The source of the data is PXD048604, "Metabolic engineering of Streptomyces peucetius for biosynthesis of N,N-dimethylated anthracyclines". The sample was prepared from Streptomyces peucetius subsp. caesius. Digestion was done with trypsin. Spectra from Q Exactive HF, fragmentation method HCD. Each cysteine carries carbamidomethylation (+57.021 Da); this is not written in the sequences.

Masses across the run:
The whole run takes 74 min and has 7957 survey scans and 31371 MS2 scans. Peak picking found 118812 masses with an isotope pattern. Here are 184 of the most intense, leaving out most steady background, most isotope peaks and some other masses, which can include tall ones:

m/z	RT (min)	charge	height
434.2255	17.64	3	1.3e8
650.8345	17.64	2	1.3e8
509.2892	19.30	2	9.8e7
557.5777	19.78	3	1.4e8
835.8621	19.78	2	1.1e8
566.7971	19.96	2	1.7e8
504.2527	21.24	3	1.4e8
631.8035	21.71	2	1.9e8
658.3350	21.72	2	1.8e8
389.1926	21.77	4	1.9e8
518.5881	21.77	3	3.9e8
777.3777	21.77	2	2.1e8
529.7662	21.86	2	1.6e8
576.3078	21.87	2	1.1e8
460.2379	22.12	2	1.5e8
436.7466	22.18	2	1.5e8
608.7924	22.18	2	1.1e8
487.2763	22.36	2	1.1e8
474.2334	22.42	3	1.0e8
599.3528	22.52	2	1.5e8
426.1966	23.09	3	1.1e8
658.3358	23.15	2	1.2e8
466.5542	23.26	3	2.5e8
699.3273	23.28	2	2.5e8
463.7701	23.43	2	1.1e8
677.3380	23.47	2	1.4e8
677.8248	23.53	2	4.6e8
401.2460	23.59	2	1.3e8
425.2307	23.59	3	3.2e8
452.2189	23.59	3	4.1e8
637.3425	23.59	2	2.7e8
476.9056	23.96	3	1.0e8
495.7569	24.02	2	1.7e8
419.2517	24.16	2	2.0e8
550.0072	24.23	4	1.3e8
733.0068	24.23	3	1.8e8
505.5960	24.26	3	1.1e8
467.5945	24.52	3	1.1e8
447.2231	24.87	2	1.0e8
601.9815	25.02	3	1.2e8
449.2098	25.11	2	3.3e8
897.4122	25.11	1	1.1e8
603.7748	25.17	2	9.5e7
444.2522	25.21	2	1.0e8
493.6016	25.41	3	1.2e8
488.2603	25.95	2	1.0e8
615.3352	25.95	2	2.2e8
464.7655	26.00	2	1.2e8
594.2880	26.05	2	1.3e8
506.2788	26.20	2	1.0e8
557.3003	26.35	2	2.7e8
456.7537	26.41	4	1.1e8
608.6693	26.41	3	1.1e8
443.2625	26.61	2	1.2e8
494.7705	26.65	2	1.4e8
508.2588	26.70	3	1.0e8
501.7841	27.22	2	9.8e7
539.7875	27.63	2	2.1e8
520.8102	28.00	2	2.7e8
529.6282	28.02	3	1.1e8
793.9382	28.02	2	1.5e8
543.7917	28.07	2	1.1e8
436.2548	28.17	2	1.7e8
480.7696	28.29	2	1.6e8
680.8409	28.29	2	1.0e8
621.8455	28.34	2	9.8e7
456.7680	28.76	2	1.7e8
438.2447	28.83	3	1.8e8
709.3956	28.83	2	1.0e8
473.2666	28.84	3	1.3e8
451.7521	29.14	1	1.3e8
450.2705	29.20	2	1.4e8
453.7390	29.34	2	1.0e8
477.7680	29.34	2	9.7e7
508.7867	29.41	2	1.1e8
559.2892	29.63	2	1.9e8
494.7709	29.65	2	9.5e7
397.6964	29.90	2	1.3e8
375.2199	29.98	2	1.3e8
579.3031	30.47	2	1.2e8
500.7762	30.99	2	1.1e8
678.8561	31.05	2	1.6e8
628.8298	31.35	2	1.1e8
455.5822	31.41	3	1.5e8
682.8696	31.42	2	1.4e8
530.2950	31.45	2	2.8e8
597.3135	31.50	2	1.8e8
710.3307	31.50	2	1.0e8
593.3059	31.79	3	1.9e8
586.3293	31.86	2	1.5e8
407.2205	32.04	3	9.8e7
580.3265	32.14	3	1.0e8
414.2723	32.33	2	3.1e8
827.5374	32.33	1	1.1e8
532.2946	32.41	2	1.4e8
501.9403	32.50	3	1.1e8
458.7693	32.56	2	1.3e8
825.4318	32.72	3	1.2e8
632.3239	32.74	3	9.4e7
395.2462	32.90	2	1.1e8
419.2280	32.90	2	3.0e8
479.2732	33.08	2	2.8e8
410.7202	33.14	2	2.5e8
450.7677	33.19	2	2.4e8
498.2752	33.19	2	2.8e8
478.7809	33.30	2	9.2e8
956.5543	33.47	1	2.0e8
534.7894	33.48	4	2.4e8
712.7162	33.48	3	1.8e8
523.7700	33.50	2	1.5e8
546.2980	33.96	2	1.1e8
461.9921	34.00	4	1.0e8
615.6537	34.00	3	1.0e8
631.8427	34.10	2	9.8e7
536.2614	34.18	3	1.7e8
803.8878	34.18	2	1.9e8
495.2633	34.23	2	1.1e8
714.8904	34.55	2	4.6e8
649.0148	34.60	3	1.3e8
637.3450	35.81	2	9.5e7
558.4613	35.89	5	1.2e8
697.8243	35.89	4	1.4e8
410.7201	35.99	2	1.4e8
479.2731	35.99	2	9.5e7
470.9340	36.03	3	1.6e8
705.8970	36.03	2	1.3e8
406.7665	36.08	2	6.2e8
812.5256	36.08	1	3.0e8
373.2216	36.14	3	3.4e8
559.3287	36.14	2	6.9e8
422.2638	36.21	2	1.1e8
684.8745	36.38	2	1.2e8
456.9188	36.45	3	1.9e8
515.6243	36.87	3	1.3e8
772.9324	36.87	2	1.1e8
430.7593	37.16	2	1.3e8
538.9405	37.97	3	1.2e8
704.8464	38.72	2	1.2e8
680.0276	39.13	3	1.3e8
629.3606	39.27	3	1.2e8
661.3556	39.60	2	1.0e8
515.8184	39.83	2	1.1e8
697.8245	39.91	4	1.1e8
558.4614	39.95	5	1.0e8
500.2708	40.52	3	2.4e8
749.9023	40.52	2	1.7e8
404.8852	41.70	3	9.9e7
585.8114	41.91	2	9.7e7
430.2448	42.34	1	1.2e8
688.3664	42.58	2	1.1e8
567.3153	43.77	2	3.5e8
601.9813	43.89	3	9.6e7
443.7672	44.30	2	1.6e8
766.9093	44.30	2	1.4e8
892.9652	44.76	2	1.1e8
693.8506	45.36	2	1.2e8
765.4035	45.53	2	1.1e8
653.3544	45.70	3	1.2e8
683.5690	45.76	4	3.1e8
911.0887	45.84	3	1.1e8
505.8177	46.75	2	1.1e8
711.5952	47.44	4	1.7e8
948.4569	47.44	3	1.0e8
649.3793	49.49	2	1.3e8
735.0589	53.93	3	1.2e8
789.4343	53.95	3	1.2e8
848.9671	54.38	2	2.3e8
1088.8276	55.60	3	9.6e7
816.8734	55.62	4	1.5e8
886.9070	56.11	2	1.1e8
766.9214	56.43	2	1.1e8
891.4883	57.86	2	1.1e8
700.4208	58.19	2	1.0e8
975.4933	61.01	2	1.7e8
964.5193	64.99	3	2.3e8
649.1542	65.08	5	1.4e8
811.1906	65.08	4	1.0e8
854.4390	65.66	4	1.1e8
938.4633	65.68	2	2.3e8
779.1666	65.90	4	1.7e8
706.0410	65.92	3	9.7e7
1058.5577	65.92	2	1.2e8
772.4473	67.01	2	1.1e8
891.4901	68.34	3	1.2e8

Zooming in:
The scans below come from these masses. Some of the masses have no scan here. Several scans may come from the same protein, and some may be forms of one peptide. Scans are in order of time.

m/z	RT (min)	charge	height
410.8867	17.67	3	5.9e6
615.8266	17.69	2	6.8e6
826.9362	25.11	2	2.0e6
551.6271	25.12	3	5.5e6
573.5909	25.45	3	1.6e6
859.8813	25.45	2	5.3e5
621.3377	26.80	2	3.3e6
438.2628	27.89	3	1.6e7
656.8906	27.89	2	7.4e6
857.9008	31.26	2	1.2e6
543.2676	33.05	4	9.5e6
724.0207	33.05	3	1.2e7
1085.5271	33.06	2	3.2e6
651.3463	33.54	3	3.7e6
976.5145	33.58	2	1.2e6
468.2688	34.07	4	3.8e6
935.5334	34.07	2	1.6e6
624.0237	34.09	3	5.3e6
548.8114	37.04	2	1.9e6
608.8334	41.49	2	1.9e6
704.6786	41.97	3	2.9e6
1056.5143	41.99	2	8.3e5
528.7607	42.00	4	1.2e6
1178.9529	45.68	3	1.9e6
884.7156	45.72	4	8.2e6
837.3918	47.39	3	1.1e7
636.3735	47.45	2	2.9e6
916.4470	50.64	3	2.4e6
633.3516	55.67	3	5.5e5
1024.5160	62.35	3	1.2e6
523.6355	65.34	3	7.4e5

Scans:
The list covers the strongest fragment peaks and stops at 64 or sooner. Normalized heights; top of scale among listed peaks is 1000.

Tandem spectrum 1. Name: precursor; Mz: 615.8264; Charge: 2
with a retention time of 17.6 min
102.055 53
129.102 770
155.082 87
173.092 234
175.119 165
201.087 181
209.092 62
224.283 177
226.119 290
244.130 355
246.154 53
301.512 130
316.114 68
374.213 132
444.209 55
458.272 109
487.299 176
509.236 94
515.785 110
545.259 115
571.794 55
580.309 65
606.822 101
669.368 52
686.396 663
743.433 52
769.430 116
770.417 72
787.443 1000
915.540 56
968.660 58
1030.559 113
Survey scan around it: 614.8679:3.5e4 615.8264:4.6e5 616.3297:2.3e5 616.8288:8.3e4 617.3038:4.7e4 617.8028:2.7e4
Peak annotations:
ion	m/z
y7	787.443
y6	686.396
internal-DK	244.130
a2	173.092
b2	201.087
y4	487.299
y1	175.119
y3	374.213
y7-H2O	769.430
b5	545.259
y9	1030.559
y9(2+)	515.785
y8(2+)	458.272
precursor-H2O(2+)	606.822
y7-NH3	770.417
b3	316.114
y10(2+)	580.309
y8	915.540
b4	444.209
y10-NH3(2+)	571.794
imm(E)	102.055
y2	246.154
y6-NH3	669.368
Match: AEDKTAQLQAR
How sure: 99%
Other candidates: none in contention
Source protein: PspA/IM30 family protein (OGH68_09520, A0ABY6I4D9)

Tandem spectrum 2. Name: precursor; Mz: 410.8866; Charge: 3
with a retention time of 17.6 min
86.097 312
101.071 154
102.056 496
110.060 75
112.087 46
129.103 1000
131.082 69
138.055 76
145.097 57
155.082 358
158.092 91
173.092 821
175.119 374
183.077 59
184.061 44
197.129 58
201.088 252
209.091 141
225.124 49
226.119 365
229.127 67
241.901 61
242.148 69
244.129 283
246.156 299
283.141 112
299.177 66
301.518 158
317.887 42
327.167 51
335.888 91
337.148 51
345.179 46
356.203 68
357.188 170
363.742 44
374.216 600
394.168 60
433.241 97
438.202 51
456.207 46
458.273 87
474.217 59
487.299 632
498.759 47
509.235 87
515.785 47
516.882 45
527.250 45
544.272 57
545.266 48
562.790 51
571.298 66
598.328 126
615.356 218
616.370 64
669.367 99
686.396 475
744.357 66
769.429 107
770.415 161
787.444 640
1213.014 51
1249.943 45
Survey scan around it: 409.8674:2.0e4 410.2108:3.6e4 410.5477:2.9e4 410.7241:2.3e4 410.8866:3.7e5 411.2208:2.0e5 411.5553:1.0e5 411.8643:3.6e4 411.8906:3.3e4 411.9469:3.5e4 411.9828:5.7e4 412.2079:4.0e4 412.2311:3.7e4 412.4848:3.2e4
Same neutral mass as scan 1, at another charge and at about the same time. Recurring here: scan 1's y1, y2, y3, y4, y6, y7, y8(2+) and y9(2+).
Peak annotations:
ion	m/z
a2	173.092
y7	787.444
y4	487.299
y3	374.216
imm(E)	102.056
y6	686.396
y1	175.119
imm(L/I)	86.097
y2	246.156
internal-DK	244.129
b2	201.088
y5	615.356
y3-NH3	357.188
y7-NH3	770.415
imm(Q)	101.071
y5-NH3	598.328
y7-H2O	769.429
y6-NH3	669.367
y1-NH3	158.092
y8(2+)	458.273
internal-QL	242.148
y3-H2O	356.203
y2-NH3	229.127
y10-H2O(2+)	571.298
b7	744.357
internal-EDKT	474.217
b2-H2O	183.077
internal-DKT-H2O	327.167
y9(2+)	515.785
internal-DKT	345.179
imm(R-NH3)	112.087
b5-H2O	527.250
Match: AEDKTAQLQAR
How sure: 99%
Other candidates: none in contention
Source protein: PspA/IM30 family protein (OGH68_09520, A0ABY6I4D9)

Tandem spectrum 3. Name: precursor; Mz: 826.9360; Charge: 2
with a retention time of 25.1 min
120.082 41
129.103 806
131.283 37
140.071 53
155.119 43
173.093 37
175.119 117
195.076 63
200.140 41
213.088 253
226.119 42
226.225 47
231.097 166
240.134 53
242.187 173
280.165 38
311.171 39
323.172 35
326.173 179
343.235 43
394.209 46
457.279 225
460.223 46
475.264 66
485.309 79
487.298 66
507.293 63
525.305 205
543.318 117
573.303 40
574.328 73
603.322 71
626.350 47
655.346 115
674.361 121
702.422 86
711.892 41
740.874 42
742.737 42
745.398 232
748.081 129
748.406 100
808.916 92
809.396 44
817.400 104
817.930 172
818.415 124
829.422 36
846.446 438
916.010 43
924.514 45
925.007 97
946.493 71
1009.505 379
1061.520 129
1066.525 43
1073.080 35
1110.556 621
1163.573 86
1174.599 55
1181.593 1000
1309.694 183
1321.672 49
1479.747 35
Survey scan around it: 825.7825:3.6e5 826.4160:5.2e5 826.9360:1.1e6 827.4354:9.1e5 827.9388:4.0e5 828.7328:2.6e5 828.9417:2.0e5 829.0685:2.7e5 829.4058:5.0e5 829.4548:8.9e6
Peak annotations:
ion	m/z
y11	1181.593
y10	1110.556
y8	846.446
y9	1009.505
b2-H2O	213.088
y7	745.398
b5-H2O	525.305
y12	1309.694
b3-H2O	326.173
internal-IK	242.187
precursor-H2O(2+)	817.930
b2	231.097
precursor-NH3(2+)	818.415
y6	674.361
y1	175.119
b5	543.318
y12(2+)	655.346
y11-H2O	1163.573
y5	603.322
y4	475.264
b6-H2O	626.350
internal-TIK	343.235
internal-KA	200.140
y13(2+)	711.892
internal-AT	173.093
y8-NH3	829.422
Match: ETIKATYTAAQAQTR
How sure: 99%
Other candidates: none in contention
Source protein: PspA/IM30 family protein (OGH68_09520, A0ABY6I4D9)

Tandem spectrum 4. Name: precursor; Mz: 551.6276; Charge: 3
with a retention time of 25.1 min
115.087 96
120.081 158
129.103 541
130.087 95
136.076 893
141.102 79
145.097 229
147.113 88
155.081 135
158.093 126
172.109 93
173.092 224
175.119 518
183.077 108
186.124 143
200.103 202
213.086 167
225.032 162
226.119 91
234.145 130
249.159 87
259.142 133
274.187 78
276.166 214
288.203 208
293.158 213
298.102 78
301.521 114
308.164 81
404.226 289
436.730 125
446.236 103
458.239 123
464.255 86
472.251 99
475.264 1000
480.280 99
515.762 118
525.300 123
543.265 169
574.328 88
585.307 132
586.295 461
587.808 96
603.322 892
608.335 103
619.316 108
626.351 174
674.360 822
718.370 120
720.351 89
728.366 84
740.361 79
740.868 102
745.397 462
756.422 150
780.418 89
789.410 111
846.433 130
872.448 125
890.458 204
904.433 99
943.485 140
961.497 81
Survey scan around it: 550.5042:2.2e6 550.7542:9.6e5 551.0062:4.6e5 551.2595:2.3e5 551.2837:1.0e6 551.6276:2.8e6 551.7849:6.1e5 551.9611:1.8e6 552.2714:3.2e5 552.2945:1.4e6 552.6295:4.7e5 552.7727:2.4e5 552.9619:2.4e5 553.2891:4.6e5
Same neutral mass as scan 3, at another charge and at about the same time. Shared peaks include scan 3's y1, y4, y5, y6 and y7.
Peak annotations:
ion	m/z
y4	475.264
imm(Y)	136.076
y5	603.322
y6	674.360
y1	175.119
y7	745.397
y5-NH3	586.295
y3	404.226
internal-AT-CO	145.097
internal-AT	173.092
y2	276.166
y5-H2O(2+)	293.158
b8-H2O	890.458
internal-AQ	200.103
b6-H2O	626.351
b2-H2O	213.086
internal-AT-H2O	155.081
y2-NH3	259.142
y5-H2O	585.307
y1-NH3	158.093
y4-NH3	458.239
b5-H2O	525.300
b7-H2O	789.410
internal-AQ-CO	172.109
internal-KATY	464.255
y7-NH3	728.366
b9-H2O	961.497
Match: ETIKATYTAAQAQTR
How sure: 99%
Other candidates: none in contention
Source protein: PspA/IM30 family protein (OGH68_09520, A0ABY6I4D9)

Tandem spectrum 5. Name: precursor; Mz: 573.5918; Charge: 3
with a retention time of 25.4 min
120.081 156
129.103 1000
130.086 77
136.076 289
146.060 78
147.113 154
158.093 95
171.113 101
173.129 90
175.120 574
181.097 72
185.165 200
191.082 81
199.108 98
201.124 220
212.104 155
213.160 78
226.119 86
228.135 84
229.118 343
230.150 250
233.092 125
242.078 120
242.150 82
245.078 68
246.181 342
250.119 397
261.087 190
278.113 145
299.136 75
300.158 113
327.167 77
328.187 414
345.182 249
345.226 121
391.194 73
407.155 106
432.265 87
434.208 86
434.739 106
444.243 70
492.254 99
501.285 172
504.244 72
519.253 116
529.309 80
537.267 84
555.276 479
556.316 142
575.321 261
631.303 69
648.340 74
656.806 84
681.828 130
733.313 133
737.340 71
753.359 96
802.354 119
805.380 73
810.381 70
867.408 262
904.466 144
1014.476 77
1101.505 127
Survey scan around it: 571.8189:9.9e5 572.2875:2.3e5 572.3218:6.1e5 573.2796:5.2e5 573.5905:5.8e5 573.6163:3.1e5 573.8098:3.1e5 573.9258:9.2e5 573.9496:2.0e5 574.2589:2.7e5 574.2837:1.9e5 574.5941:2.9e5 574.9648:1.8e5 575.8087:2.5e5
Peak annotations:
ion	m/z
y1	175.120
a2	250.119
imm(Y)	136.076
y8	867.408
b2-NH3	261.087
imm(F)	120.081
internal-GGP	212.104
b2	278.113
y10	1101.505
y4	519.253
b3	407.155
y6	753.359
y1-NH3	158.093
y8(2+)	434.208
y12(2+)	656.806
y9	1014.476
internal-PNS	299.136
y3	391.194
y7	810.381
Match: NYEPNSFGGPHQTDR
How sure: 99%
Other candidates: none in contention

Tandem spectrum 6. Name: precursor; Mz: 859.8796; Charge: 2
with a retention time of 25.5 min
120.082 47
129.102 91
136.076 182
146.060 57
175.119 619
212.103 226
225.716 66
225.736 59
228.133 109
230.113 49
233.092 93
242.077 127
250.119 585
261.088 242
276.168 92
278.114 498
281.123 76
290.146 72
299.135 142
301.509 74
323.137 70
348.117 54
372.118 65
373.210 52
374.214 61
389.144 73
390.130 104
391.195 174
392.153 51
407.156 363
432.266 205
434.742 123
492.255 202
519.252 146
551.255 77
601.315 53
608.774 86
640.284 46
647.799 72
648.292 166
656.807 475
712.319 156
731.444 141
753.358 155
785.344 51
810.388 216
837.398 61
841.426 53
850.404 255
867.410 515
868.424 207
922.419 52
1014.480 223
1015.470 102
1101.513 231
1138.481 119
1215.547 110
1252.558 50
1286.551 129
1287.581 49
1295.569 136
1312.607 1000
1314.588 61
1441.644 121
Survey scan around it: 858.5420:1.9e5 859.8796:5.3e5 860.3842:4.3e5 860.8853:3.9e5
The same neutral mass as scan 5, at another charge and at about the same time. Shared peaks include scan 5's y3, y4, y6, y7, y8, y9, y10 and y12(2+).
Peak annotations:
ion	m/z
y12	1312.607
y1	175.119
a2	250.119
y8	867.410
b2	278.114
y12(2+)	656.807
b3	407.156
b2-NH3	261.088
y10	1101.513
internal-PN	212.103
y9	1014.480
y7	810.388
imm(Y)	136.076
y3	391.195
y12-NH3(2+)	648.292
y13-H2O(2+)	712.319
y6	753.358
y4	519.252
internal-PNS	299.135
y12-NH3	1295.569
y13	1441.644
y11	1215.547
b3-NH3	390.130
y10(2+)	551.255
internal-PNS-H2O	281.123
b3-H2O	389.144
y12-H2O(2+)	647.799
y2	290.146
internal-QT	230.113
imm(F)	120.082
Match: NYEPNSFGGPHQTDR
How sure: 99%
Other candidates: none in contention

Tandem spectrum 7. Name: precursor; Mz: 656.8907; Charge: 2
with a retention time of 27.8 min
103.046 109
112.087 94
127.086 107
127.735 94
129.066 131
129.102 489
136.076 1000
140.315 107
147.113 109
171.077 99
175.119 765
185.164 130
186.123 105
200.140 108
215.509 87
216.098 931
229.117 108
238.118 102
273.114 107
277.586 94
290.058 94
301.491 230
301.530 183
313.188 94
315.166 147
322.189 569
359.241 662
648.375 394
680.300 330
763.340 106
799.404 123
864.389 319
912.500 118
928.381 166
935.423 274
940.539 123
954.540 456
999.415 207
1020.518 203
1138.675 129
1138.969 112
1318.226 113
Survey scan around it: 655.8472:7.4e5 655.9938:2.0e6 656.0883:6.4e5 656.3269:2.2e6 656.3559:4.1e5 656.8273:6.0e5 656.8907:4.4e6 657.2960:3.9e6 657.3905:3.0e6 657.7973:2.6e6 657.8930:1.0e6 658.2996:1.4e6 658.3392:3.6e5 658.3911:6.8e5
Peak annotations:
ion	m/z
y1	175.119
y3	359.241
b9	954.540
precursor-NH3(2+)	648.375
y7-NH3	799.404
y8-NH3	912.500
b2	200.140
imm(R-NH3)	112.087
Match: KALALGREDLAR
How sure: 90%
Other candidates: none in contention
Source protein: PspA/IM30 family protein (OGH68_09520, A0ABY6I4D9)

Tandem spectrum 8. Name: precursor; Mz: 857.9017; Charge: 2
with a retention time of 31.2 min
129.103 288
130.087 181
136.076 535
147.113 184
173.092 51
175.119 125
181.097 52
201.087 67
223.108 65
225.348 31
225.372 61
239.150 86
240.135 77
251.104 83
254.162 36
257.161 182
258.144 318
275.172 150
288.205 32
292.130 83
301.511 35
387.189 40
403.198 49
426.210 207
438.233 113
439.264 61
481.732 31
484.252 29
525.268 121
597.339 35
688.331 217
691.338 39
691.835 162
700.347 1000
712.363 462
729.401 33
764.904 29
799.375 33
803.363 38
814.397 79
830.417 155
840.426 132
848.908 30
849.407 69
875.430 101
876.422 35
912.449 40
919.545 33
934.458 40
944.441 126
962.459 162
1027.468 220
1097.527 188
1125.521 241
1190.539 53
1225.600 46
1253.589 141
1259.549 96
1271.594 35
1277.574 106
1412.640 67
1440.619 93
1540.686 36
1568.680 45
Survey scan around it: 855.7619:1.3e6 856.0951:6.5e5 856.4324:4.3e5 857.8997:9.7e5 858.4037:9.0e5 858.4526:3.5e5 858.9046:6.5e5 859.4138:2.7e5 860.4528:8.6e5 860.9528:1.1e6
Peak annotations:
ion	m/z
y11(2+)	700.347
imm(Y)	136.076
internal-PRETLD	712.363
y2-NH3	258.144
y1-H2O	129.103
b9	1027.468
y5	688.331
y1	147.113
y2-H2O	257.161
y1-NH3	130.087
y11-NH3(2+)	691.835
y2	275.172
y4	525.268
y3	438.233
b11	1277.574
b11-H2O	1259.549
b12	1440.619
internal-YS	251.104
internal-YQ	292.130
b2	201.087
a12	1412.640
internal-YS-CO	223.108
b10	1190.539
a2	173.092
b13	1568.680
b8	912.449
y11-H2O(2+)	691.338
y6	803.363
a13	1540.686
internal-PR	254.162
internal-PRETL	597.339
precursor-H2O(2+)	848.908
internal-PRET	484.252
Match: AEDPRETLDYSYQK
How sure: 99%
Other candidates: none in contention
Source protein: PspA/IM30 family protein (OGH68_09520, A0ABY6I4D9)

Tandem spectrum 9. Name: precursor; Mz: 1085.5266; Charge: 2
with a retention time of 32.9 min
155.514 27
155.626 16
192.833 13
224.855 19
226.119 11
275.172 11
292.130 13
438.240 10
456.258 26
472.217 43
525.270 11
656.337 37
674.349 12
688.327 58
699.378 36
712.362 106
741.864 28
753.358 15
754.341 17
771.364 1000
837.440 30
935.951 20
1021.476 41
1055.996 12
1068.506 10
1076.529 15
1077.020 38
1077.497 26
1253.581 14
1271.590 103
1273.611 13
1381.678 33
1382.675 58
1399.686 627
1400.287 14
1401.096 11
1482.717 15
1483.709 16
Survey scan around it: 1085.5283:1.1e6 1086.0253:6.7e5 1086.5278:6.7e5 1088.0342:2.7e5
Relative to scan 8, the neutral mass is about 455.25 Da heavier. Recurring here: that scan's y2, y3, y4 and y5. Shifted by that mass: scan 8's b2 to 656.337 (b6 here), b9 to 1482.717 (b13 here).
Peak annotations:
ion	m/z
b7	771.364
y11	1399.686
internal-PRETLD	712.362
y5	688.327
internal-DRAE	472.217
precursor-NH3(2+)	1077.020
b6	656.337
y11-H2O	1381.678
b13(2+)	741.864
b4	456.258
y15(2+)	935.951
b7-NH3	754.341
b13 M+1	1483.709
b13	1482.717
b7-H2O	753.358
precursor-H2O(2+)	1076.529
internal-YQ	292.130
y4	525.270
y2	275.172
y3	438.240
Match: ALDRAEDPRETLDYSYQK
How sure: 90%
Other candidates: none in contention
Source protein: PspA/IM30 family protein (OGH68_09520, A0ABY6I4D9)

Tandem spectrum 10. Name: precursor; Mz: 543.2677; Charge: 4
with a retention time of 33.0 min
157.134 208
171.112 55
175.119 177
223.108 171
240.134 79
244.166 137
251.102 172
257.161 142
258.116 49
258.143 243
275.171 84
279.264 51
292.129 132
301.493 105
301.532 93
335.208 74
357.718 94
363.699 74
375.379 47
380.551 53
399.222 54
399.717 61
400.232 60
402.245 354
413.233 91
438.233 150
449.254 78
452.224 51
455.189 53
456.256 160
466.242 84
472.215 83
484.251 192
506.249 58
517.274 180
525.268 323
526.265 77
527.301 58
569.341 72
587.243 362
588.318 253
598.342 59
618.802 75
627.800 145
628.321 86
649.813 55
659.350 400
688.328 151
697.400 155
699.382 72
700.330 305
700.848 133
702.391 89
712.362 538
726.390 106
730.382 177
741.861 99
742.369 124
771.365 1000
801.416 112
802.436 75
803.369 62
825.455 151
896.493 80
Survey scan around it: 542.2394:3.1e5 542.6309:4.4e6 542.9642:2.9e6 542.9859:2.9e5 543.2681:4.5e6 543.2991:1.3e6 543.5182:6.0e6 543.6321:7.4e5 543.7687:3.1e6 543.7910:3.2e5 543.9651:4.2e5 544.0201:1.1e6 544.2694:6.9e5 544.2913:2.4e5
Same neutral mass as scan 9, in a different charge state and at about the same time. Shared peaks include that scan's b4, b7, b13(2+), y2, y3, y4 and y5.
Peak annotations:
ion	m/z
b7	771.365
internal-PRETLD	712.362
y4	525.268
y17(3+)	700.330
y2-NH3	258.143
a2	157.134
internal-PRET	484.251
b4	456.256
y5	688.328
y3	438.233
b11(2+)	627.800
y2-H2O	257.161
b13(2+) M+1	742.369
b13(2+)	741.861
y2	275.171
internal-DRAE	472.215
b11-H2O(2+)	618.802
y6	803.369
b5	527.301
Match: ALDRAEDPRETLDYSYQK
How sure: 99%
Other candidates: none in contention
Source protein: PspA/IM30 family protein (OGH68_09520, A0ABY6I4D9)
Looks chimeric with: VALRDAAQAAAADGAVR (3+, m/z 542.63): b2 171.112, y1 175.119, y4 402.245, y5 517.274, y7 659.350, b7 697.400, y8 730.382, y9 801.416, b8 825.455, b9 896.493

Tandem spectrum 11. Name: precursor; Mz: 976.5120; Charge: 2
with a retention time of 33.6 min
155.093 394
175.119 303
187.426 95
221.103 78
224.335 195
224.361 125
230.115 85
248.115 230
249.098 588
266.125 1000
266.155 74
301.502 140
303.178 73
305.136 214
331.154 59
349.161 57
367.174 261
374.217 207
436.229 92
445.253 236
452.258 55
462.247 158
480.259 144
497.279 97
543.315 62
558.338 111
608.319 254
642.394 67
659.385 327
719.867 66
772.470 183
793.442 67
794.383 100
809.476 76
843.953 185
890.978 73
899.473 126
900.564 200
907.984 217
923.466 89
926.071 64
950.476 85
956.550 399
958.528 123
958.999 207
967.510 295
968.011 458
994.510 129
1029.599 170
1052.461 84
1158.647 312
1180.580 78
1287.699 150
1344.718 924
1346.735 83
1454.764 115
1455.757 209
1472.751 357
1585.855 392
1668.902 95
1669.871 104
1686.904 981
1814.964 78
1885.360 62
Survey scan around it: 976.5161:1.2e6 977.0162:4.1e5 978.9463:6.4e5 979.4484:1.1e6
Peak annotations:
ion	m/z
b2	266.125
y15	1686.904
y12	1344.718
b2-NH3	249.098
precursor-NH3(2+)	968.011
y14	1585.855
y13	1472.751
y6	659.385
y10	1158.647
y1	175.119
precursor-H2O(2+)	967.510
b3	367.174
b5	608.319
y4	445.253
b2-H2O	248.115
y16(2+)	907.984
y13-NH3	1455.757
y3	374.217
y8	900.564
y15(2+)	843.953
y7	772.470
y9	1029.599
b4-H2O	462.247
y11	1287.699
b4	480.259
y16-NH3(2+)	899.473
y13-H2O	1454.764
y5	558.338
y15-NH3	1669.871
b7	794.383
y15-H2O	1668.902
internal-QT	230.115
b9	1052.461
b10	1180.580
y16	1814.964
y2	303.178
y14(2+)	793.442
b3-H2O	349.161
Match: HQTLQGEEEKLTLAAQR
How sure: 99%
Other candidates: none in contention
Source protein: PspA/IM30 family protein (OGH68_09520, A0ABY6I4D9)

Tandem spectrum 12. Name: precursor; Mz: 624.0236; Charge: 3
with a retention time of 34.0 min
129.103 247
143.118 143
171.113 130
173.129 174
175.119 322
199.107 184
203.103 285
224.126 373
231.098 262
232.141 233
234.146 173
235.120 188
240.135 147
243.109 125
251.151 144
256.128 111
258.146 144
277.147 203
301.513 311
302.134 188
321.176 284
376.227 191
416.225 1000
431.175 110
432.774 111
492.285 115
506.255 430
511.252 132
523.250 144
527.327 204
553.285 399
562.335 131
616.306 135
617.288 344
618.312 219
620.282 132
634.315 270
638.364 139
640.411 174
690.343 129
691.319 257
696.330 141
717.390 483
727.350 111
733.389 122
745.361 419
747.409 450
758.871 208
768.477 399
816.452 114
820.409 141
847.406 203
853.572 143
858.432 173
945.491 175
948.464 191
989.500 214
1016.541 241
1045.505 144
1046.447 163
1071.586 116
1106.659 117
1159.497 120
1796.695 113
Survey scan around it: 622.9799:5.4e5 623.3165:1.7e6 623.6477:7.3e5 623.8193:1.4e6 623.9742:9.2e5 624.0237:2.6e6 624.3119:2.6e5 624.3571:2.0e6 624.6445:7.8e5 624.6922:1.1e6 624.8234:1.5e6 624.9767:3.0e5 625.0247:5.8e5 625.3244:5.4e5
Peak annotations:
ion	m/z
y7	747.409
y5	506.255
b6	768.477
y6-NH3	617.288
y3	321.176
y6	634.315
y1-H2O	129.103
y9	989.500
b4	527.327
b6-NH3(2+)	376.227
b5	640.411
y8-NH3	858.432
y2	234.146
y6-H2O	616.306
b9(2+)	562.335
b7-NH3(2+)	432.774
Match: KRLELQLNQLQGQSSK
How sure: 99%
Other candidates: none in contention
Source protein: PspA/IM30 family protein (OGH68_09520, A0ABY6I4D9)

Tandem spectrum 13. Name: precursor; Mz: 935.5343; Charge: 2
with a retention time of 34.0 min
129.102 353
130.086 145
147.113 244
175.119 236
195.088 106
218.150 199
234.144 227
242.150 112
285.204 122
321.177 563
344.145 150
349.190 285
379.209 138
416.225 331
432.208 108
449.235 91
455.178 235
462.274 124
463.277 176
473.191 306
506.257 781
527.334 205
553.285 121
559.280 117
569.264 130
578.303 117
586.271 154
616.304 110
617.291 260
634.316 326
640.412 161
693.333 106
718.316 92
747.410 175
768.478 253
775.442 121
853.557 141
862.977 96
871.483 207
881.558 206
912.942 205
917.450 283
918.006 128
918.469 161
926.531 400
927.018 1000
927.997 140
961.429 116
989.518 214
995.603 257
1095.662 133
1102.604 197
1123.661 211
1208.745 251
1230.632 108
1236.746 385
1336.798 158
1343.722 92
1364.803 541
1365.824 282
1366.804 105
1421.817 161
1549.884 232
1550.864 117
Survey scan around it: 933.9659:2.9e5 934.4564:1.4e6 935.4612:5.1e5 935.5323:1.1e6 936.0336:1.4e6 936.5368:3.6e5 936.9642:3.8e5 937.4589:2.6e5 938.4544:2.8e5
Same neutral mass as scan 12, in a different charge state and at about the same time. The peaks in common include scan 12's b5, b6, y2, y3, y5, y6, y7 and y9.
Peak annotations:
ion	m/z
precursor-NH3(2+)	927.018
y5	506.257
y3	321.177
b11	1364.803
precursor-H2O(2+)	926.531
b10	1236.746
y1-H2O	129.102
y6	634.316
y6-NH3	617.291
b8	995.603
b6	768.478
a10	1208.745
y1	147.113
b13	1549.884
y2	234.144
y9	989.518
b9	1123.661
y15(2+)	871.483
b7	881.558
b4	527.334
y10	1102.604
y7	747.410
b12	1421.817
b5	640.412
y1-NH3	130.086
a9	1095.662
b2	285.204
b13(2+)	775.442
internal-LQ	242.150
y6-H2O	616.304
y4-NH3	432.208
y11	1230.632
y15-NH3(2+)	862.977
y12	1343.722
y4	449.235
Match: KRLELQLNQLQGQSSK
How sure: 99%
Other candidates: none in contention
Source protein: PspA/IM30 family protein (OGH68_09520, A0ABY6I4D9)

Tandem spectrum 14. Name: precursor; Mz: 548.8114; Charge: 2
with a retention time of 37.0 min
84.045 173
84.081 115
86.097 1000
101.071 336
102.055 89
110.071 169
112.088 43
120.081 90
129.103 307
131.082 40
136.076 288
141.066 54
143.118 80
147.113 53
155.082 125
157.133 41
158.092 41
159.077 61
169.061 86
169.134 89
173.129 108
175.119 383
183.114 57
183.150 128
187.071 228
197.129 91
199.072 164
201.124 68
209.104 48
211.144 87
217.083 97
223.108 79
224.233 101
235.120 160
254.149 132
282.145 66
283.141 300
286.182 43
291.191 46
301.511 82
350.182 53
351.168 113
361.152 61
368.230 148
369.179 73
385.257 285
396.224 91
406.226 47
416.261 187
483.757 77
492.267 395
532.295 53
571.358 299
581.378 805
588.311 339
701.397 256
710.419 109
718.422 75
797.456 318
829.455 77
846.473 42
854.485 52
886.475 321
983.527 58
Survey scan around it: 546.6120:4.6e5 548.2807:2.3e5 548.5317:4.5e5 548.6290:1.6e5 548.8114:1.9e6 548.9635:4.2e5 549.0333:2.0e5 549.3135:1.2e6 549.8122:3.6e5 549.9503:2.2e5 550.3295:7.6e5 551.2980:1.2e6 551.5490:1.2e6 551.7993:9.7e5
Peak annotations:
ion	m/z
imm(L/I)	86.097
y9(2+)	492.267
y1	175.119
y5	588.311
imm(Q)	101.071
y8	886.475
internal-PGQ	283.141
y6	701.397
y3	416.261
imm(Q-NH3)	84.045
a4	368.230
a2	183.150
b4	396.224
b2	211.144
y7	829.455
y9-NH3(2+)	483.757
y9	983.527
y7-H2O(2+)	406.226
imm(R-NH3)	112.088
y1-NH3	158.092
Match: LPGQLGDLQR
How sure: 99%
Other candidates: none in contention
Source protein: AIM24 family protein (OGH68_25220, A0ABY6IF18)

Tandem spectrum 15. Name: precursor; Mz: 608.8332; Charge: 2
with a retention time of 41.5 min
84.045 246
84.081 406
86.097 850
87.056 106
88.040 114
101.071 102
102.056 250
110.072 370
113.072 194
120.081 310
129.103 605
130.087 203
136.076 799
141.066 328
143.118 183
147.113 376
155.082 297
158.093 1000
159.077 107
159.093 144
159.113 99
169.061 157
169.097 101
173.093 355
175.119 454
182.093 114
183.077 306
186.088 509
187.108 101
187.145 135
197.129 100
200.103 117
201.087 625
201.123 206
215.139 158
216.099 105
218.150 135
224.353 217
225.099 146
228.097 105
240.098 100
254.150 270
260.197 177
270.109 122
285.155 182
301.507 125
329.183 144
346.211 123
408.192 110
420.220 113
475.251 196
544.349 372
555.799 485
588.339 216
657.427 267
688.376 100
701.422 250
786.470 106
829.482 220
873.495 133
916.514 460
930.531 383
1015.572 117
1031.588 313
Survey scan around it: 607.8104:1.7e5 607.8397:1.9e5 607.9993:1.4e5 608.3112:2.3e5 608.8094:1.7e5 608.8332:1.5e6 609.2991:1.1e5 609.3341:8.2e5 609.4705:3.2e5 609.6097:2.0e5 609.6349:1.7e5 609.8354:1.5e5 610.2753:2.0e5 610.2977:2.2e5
Peak annotations:
ion	m/z
a2	158.093
imm(L/I)	86.097
y1-H2O	129.103
b2	186.088
imm(K-NH3)	84.081
y9	930.531
y1	147.113
y5	544.349
y10	1031.588
y6	657.427
imm(E)	102.056
imm(E-H2O)	84.045
y1-NH3	130.087
internal-IGN	285.155
y2	260.197
b2-NH3	169.061
y8	873.495
b3-NH3	270.109
y7	786.470
a1	87.056
Match: NATGSEIGNILK
How sure: 99%
Other candidates: none in contention

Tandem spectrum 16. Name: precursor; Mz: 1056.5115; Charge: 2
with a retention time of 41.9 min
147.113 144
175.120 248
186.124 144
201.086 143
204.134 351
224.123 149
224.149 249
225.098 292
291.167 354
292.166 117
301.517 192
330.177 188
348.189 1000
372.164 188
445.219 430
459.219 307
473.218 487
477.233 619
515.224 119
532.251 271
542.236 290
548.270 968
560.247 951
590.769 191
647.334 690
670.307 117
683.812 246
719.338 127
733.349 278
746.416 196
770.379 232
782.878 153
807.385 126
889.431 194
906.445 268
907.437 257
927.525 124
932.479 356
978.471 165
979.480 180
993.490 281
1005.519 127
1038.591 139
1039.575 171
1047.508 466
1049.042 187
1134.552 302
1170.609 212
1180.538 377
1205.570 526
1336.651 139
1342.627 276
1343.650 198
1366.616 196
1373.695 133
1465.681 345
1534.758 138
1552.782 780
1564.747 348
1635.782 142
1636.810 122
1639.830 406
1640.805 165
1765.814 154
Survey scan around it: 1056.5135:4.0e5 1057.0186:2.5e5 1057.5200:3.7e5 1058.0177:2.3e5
Peak annotations:
ion	m/z
y4	348.189
y6	548.270
b5	560.247
y15	1552.782
y7	647.334
y5	477.233
y12	1205.570
b4	473.218
y10	1047.508
a4	445.219
y16	1639.830
b11	1180.538
y9	932.479
y3	291.167
y2	204.134
b14	1564.747
b13	1465.681
y5-H2O	459.219
y11	1134.552
internal-HS	225.098
b5-H2O	542.236
b13(2+)	733.349
y13	1342.627
a5	532.251
b8	907.437
b12(2+)	683.812
b7	770.379
b12	1366.616
y8	746.416
b8-H2O	889.431
b11(2+)	590.769
y4-H2O	330.177
internal-SFH	372.164
b9 M+1	979.480
b9	978.471
b14(2+)	782.878
y2-H2O	186.124
y1	147.113
internal-AE	201.086
b15	1635.782
y15-H2O	1534.758
Match: TSFHSPLHASDWVVAEGSGK
How sure: 99%
Other candidates: none in contention
Source protein: AIM24 family protein (OGH68_25220, A0ABY6IF18)

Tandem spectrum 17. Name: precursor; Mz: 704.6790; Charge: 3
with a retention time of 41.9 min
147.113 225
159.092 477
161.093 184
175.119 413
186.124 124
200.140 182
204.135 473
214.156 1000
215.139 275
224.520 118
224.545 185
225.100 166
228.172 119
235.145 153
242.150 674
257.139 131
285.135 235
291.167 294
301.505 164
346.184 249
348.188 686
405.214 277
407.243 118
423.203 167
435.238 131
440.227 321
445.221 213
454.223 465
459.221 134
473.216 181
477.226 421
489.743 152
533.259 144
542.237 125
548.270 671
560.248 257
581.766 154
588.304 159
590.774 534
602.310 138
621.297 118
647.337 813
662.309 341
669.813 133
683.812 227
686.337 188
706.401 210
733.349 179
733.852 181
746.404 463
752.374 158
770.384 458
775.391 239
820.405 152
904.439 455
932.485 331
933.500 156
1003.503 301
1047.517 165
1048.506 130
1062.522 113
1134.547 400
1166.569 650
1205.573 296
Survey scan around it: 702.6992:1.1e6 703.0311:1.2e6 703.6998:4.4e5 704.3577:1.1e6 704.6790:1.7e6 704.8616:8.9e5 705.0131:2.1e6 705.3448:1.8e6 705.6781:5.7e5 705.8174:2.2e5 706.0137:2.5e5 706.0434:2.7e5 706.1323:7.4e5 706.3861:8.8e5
The same neutral mass as scan 16, at another charge and at about the same time. Recurring here: that scan's y5, y6, y7, y8, y9, y10, y11 and y12.
Peak annotations:
ion	m/z
y7	647.337
y4	348.188
y6	548.270
b11(2+)	590.774
imm(W)	159.092
y2	204.135
b8(2+)	454.223
y8	746.404
b7	770.384
y5	477.226
y11	1134.547
y9	932.485
y12	1205.573
y3	291.167
b5	560.248
internal-FH	285.135
b12(2+)	683.812
y1	147.113
b8-H2O(2+)	445.221
a2	161.093
b13(2+) M+1	733.852
b4	473.216
b13(2+)	733.349
internal-HS	225.100
y10	1047.517
b7-H2O	752.374
b11-H2O(2+)	581.766
b9(2+)	489.743
y16(2+)	820.405
b10(2+)	533.259
y5-H2O	459.221
internal-FH-CO	257.139
internal-HSPL	435.238
b5-H2O	542.237
y2-H2O	186.124
internal-PLHASD	621.297
Match: TSFHSPLHASDWVVAEGSGK
How sure: 99%
Other candidates: none in contention
Source protein: AIM24 family protein (OGH68_25220, A0ABY6IF18)

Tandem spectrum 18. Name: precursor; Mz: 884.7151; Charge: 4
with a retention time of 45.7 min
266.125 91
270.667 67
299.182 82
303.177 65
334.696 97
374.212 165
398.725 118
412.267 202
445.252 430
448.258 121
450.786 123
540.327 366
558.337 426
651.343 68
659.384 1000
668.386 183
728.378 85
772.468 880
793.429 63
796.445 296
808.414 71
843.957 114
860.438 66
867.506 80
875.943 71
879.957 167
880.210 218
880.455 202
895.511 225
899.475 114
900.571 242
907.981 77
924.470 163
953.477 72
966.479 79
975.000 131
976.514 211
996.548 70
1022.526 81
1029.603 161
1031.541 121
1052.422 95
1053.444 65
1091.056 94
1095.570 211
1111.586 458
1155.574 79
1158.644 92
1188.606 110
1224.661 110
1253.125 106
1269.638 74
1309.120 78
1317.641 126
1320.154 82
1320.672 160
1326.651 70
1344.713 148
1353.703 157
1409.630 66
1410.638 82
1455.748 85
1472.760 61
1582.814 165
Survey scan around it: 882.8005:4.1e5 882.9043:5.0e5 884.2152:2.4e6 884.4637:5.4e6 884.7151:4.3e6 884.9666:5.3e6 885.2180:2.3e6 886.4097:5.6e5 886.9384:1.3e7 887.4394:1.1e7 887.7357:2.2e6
Peak annotations:
ion	m/z
y6	659.384
y7	772.468
b10	1111.586
y4	445.252
y5	558.337
b5	540.327
b7	796.445
y8	900.571
b8	895.511
precursor-NH3(4+) M+1	880.210
b19(2+)	1095.570
y17(2+)	976.514
b4	412.267
y23(3+)	880.455
b6	668.386
precursor-NH3(4+)	879.957
y3	374.212
b14	1582.814
b16(2+)	924.470
y9	1029.603
b12	1353.703
y12	1344.713
b17(2+)	975.000
b23(2+)	1317.641
y8(2+)	450.786
b8(2+)	448.258
b18(2+)	1031.541
b7(2+)	398.725
y15(2+)	843.957
y16-NH3(2+)	899.475
b11	1224.661
b21(2+)	1188.606
b22(2+)	1253.125
b6(2+)	334.696
y19(2+)	1091.056
y10	1158.644
internal-QH	266.125
y13-NH3(2+)	728.378
y13-NH3	1455.748
b3	299.182
y23(2+)	1320.154
b18-H2O(2+)	1022.526
y20(2+)	1155.574
b17-NH3(2+)	966.479
b23-NH3(2+)	1309.120
y16(2+)	907.981
y22(2+)	1269.638
y21(3+)	808.414
b9	996.548
y17(3+)	651.343
b5(2+)	270.667
b15(2+)	860.438
y2	303.177
y14(2+)	793.429
y13	1472.760
Match: RAALQQQVTDLETQHQTLQGEEEKLTLAAQR via the M+2 peak
How sure: 99%
Other candidates: none in contention
Source protein: PspA/IM30 family protein (OGH68_09520, A0ABY6I4D9)

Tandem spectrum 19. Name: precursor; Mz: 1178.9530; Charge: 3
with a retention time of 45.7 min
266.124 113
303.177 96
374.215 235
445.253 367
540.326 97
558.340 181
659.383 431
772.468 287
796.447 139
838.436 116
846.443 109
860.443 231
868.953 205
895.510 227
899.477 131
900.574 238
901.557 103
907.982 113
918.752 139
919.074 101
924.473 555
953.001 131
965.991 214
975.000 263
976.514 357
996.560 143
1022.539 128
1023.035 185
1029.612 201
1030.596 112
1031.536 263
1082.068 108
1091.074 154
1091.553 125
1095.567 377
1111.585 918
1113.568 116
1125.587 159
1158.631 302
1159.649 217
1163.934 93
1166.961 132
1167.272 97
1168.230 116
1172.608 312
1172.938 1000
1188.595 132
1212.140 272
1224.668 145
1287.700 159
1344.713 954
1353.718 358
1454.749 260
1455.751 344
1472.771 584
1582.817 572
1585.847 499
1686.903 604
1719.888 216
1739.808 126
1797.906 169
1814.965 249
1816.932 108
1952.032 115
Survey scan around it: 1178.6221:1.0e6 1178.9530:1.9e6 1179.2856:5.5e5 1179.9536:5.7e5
Peak annotations:
ion	m/z
precursor-NH3(3+)	1172.938
y12	1344.713
b10	1111.585
y15	1686.903
y13	1472.771
b14	1582.817
b16(2+)	924.473
y14	1585.847
y6	659.383
b19(2+)	1095.567
y4	445.253
b12	1353.718
y17(2+)	976.514
y13-NH3	1455.751
precursor-H2O(3+)	1172.608
y10	1158.631
y7	772.468
y21(2+)	1212.140
b17(2+)	975.000
b18(2+)	1031.536
b13	1454.749
y16	1814.965
y8	900.574
y3	374.215
b15(2+)	860.443
b8	895.510
b15	1719.888
b17-H2O(2+)	965.991
y9	1029.612
b18-NH3(2+)	1023.035
y5	558.340
y11	1287.700
y19(2+)	1091.074
b11	1224.668
b9	996.560
b7	796.447
b21(2+)	1188.595
y16-NH3(2+)	899.477
b18-H2O(2+)	1022.539
y17	1952.032
internal-QH	266.124
y16(2+)	907.982
y19-H2O(2+)	1082.068
b5	540.326
y2	303.177
Match: RAALQQQVTDLETQHQTLQGEEEKLTLAAQR via the M+1 peak
How sure: 99%
Other candidates: none in contention
Source protein: PspA/IM30 family protein (OGH68_09520, A0ABY6I4D9)

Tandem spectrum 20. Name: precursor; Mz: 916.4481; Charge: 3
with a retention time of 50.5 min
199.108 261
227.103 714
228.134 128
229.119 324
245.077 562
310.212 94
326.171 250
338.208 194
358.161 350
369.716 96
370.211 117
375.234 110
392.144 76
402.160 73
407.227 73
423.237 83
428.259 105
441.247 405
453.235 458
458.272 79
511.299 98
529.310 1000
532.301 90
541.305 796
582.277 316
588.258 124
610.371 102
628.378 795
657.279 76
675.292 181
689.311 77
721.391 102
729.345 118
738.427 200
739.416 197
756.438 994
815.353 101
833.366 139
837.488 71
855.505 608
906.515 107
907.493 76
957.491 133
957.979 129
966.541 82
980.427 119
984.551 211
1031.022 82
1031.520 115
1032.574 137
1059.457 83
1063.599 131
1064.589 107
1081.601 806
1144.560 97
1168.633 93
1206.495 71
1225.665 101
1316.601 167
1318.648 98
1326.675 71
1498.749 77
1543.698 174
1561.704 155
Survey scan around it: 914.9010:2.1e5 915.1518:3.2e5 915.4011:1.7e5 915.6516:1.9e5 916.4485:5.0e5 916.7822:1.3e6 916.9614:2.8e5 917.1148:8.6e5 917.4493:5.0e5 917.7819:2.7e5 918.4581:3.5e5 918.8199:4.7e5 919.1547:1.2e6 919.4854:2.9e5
Peak annotations: no ion series assigned
Match: no confident match

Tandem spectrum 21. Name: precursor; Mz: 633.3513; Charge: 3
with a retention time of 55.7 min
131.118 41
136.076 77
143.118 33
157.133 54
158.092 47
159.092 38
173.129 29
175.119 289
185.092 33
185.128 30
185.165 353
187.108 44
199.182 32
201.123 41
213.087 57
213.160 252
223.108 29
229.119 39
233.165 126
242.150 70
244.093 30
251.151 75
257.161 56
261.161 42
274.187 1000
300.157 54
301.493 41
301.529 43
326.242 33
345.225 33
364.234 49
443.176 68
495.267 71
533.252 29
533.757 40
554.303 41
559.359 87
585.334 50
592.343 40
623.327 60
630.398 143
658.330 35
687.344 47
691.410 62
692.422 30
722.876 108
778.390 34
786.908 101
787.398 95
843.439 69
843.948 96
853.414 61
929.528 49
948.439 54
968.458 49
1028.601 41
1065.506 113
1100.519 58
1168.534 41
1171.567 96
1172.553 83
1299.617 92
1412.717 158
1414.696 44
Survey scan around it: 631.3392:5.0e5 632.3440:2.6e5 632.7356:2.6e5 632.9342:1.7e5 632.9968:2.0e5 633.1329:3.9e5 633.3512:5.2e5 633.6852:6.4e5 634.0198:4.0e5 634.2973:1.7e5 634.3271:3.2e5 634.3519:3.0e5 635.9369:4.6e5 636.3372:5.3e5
Peak annotations:
ion	m/z
y2	274.187
a2	185.165
y1	175.119
b2	213.160
y13(2+)	722.876
y14(2+)	786.908
y15(2+) M+1	843.948
internal-LQ	242.150
y15(2+)	843.439
y2-NH3	257.161
internal-LA-CO	157.133
y5	585.334
y1-NH3	158.092
y12(2+)	687.344
y14-NH3(2+)	778.390
b3	326.242
internal-LA	185.128
Match: VLLQAMMLAGREPVDVR
How sure: 90%
Other candidates: none in contention

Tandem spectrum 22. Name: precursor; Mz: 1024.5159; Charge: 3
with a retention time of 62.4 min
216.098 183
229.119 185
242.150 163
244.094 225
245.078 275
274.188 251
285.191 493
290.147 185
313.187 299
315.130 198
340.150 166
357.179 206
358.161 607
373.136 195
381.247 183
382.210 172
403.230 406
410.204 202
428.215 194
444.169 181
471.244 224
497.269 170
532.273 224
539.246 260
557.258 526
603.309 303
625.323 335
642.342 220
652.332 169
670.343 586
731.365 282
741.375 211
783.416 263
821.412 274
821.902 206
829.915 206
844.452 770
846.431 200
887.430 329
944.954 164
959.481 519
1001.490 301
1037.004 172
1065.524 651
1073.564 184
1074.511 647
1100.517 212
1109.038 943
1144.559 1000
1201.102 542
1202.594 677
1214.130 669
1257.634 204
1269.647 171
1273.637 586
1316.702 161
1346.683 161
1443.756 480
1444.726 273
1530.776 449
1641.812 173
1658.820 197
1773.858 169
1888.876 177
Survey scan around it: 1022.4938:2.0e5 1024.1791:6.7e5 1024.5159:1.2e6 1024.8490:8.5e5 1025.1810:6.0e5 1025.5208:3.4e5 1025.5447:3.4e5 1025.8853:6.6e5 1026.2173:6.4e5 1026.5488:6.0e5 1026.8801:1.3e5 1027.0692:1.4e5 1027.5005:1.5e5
Peak annotations:
ion	m/z
y22(2+)	1144.559
y21(2+)	1109.038
y7	844.452
y10	1202.594
y20(2+)	1065.524
y9	1074.511
internal-IDE	358.161
y11	1273.637
b7	670.343
y23(2+)	1201.102
b6	557.258
y8	959.481
a4	285.191
y13	1443.756
y14	1530.776
y3	403.230
y16(2+)	887.430
y5	603.309
y18(2+)	1001.490
b4	313.187
y6	731.365
internal-DE	245.078
y15-NH3(2+)	821.412
b8	783.416
b6-H2O	539.246
internal-DQ	244.094
y4	532.273
y8-H2O(2+)	471.244
a7	642.342
y21-NH3(2+)	1100.517
y15(2+)	829.915
y6-H2O(2+)	357.179
y24(2+)	1257.634
b5-H2O	410.204
y15	1658.820
b5	428.215
internal-ID	229.119
y2	290.147
internal-QS	216.098
y17	1888.876
y15-NH3	1641.812
y19(2+)	1037.004
y16	1773.858
b7-H2O	652.332
internal-IDE-H2O	340.150
y17(2+)	944.954
internal-IQ	242.150
Match: AGAIDELLASGALDDQSGLAKDDIQAELDR via the M+1 peak
How sure: 98%
Other candidates: none in contention
Source protein: PspA/IM30 family protein (OGH68_09520, A0ABY6I4D9)

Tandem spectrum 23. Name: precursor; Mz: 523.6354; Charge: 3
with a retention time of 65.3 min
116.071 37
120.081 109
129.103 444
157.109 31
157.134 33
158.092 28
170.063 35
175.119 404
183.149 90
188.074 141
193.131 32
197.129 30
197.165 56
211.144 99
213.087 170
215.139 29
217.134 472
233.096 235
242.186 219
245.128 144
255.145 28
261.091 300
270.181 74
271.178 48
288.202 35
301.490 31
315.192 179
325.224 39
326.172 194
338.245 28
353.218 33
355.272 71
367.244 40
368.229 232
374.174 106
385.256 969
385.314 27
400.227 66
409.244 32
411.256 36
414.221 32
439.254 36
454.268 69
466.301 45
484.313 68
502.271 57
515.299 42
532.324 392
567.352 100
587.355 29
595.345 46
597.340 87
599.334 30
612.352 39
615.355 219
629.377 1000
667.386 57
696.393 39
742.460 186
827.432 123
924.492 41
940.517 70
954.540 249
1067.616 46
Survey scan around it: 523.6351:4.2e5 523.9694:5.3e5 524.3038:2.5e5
Peak annotations:
ion	m/z
y5	629.377
y3	385.256
internal-PF-CO	217.134
y1	175.119
y4	532.324
b2	261.091
y8	954.540
a2	233.096
y3-NH3	368.229
internal-LK	242.186
b5	615.355
internal-LPD	326.172
y6	742.460
y5(2+)	315.192
internal-PD	213.087
internal-PF	245.128
b7	827.432
imm(F)	120.081
b3	374.174
internal-LP	211.144
internal-LP-CO	183.149
b5-H2O	597.340
internal-LKL	355.272
b8	940.517
internal-KLPD	454.268
internal-ELKL	484.313
b4	502.271
y2-NH3	271.178
y9	1067.616
y4-NH3	515.299
y3-H2O	367.244
y5-NH3	612.352
internal-LPDL	439.254
y2	288.202
y3(2+)	193.131
b7(2+)	414.221
y1-H2O	157.109
a5	587.355
y1-NH3	158.092
Match: MELKLPDLPFPLR
How sure: 99%
Other candidates: none in contention
Source protein: DUF1349 domain-containing protein (OGH68_08160, A0ABY6I3A3)

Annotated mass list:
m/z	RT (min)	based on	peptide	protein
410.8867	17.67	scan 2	AEDKTAQLQAR	PspA/IM30 family protein (A0ABY6I4D9)
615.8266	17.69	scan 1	AEDKTAQLQAR	PspA/IM30 family protein (A0ABY6I4D9)
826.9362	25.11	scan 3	ETIKATYTAAQAQTR	PspA/IM30 family protein (A0ABY6I4D9)
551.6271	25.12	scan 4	ETIKATYTAAQAQTR	PspA/IM30 family protein (A0ABY6I4D9)
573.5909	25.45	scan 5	NYEPNSFGGPHQTDR	-
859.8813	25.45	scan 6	NYEPNSFGGPHQTDR	-
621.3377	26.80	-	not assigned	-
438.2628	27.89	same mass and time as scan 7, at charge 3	KALALGREDLAR	PspA/IM30 family protein (A0ABY6I4D9)
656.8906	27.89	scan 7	KALALGREDLAR	PspA/IM30 family protein (A0ABY6I4D9)
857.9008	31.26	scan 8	AEDPRETLDYSYQK	PspA/IM30 family protein (A0ABY6I4D9)
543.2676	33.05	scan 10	ALDRAEDPRETLDYSYQK	PspA/IM30 family protein (A0ABY6I4D9)
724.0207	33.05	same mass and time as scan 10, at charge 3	ALDRAEDPRETLDYSYQK	PspA/IM30 family protein (A0ABY6I4D9)
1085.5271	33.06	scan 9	ALDRAEDPRETLDYSYQK	PspA/IM30 family protein (A0ABY6I4D9)
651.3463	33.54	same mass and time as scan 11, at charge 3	HQTLQGEEEKLTLAAQR	PspA/IM30 family protein (A0ABY6I4D9)
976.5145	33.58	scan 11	HQTLQGEEEKLTLAAQR	PspA/IM30 family protein (A0ABY6I4D9)
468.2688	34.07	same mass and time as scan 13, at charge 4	KRLELQLNQLQGQSSK	PspA/IM30 family protein (A0ABY6I4D9)
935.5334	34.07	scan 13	KRLELQLNQLQGQSSK	PspA/IM30 family protein (A0ABY6I4D9)
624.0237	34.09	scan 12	KRLELQLNQLQGQSSK	PspA/IM30 family protein (A0ABY6I4D9)
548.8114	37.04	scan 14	LPGQLGDLQR	AIM24 family protein (A0ABY6IF18)
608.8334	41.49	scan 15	NATGSEIGNILK	-
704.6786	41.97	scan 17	TSFHSPLHASDWVVAEGSGK	AIM24 family protein (A0ABY6IF18)
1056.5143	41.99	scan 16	TSFHSPLHASDWVVAEGSGK	AIM24 family protein (A0ABY6IF18)
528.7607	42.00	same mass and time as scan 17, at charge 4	TSFHSPLHASDWVVAEGSGK	AIM24 family protein (A0ABY6IF18)
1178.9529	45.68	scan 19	RAALQQQVTDLETQHQTLQGEEEKLTLAAQR via the M+1 peak	PspA/IM30 family protein (A0ABY6I4D9)
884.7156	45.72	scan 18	RAALQQQVTDLETQHQTLQGEEEKLTLAAQR via the M+2 peak	PspA/IM30 family protein (A0ABY6I4D9)
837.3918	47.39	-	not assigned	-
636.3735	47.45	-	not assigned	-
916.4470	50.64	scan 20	not assigned	-
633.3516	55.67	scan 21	VLLQAMMLAGREPVDVR	-
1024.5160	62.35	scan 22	AGAIDELLASGALDDQSGLAKDDIQAELDR via the M+1 peak	PspA/IM30 family protein (A0ABY6I4D9)
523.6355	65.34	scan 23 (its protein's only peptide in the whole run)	MELKLPDLPFPLR	DUF1349 domain-containing protein (A0ABY6I3A3) (rests on one peptide)

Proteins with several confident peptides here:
- Scans 1, 2, 3, 4, 7, 8, 9, 10, 11, 12, 13, 18, 19 and 22: 9 peptides of PspA/IM30 family protein (OGH68_09520, A0ABY6I4D9). These scans cover residues 15-32, 52-67, 74-85, 91-121, 134-148 and 170-210 of its 261 residues.
- Scans 14, 16 and 17: 2 peptides of AIM24 family protein (OGH68_25220, A0ABY6IF18). These scans cover residues 62-81 and 247-256 of its 260 residues.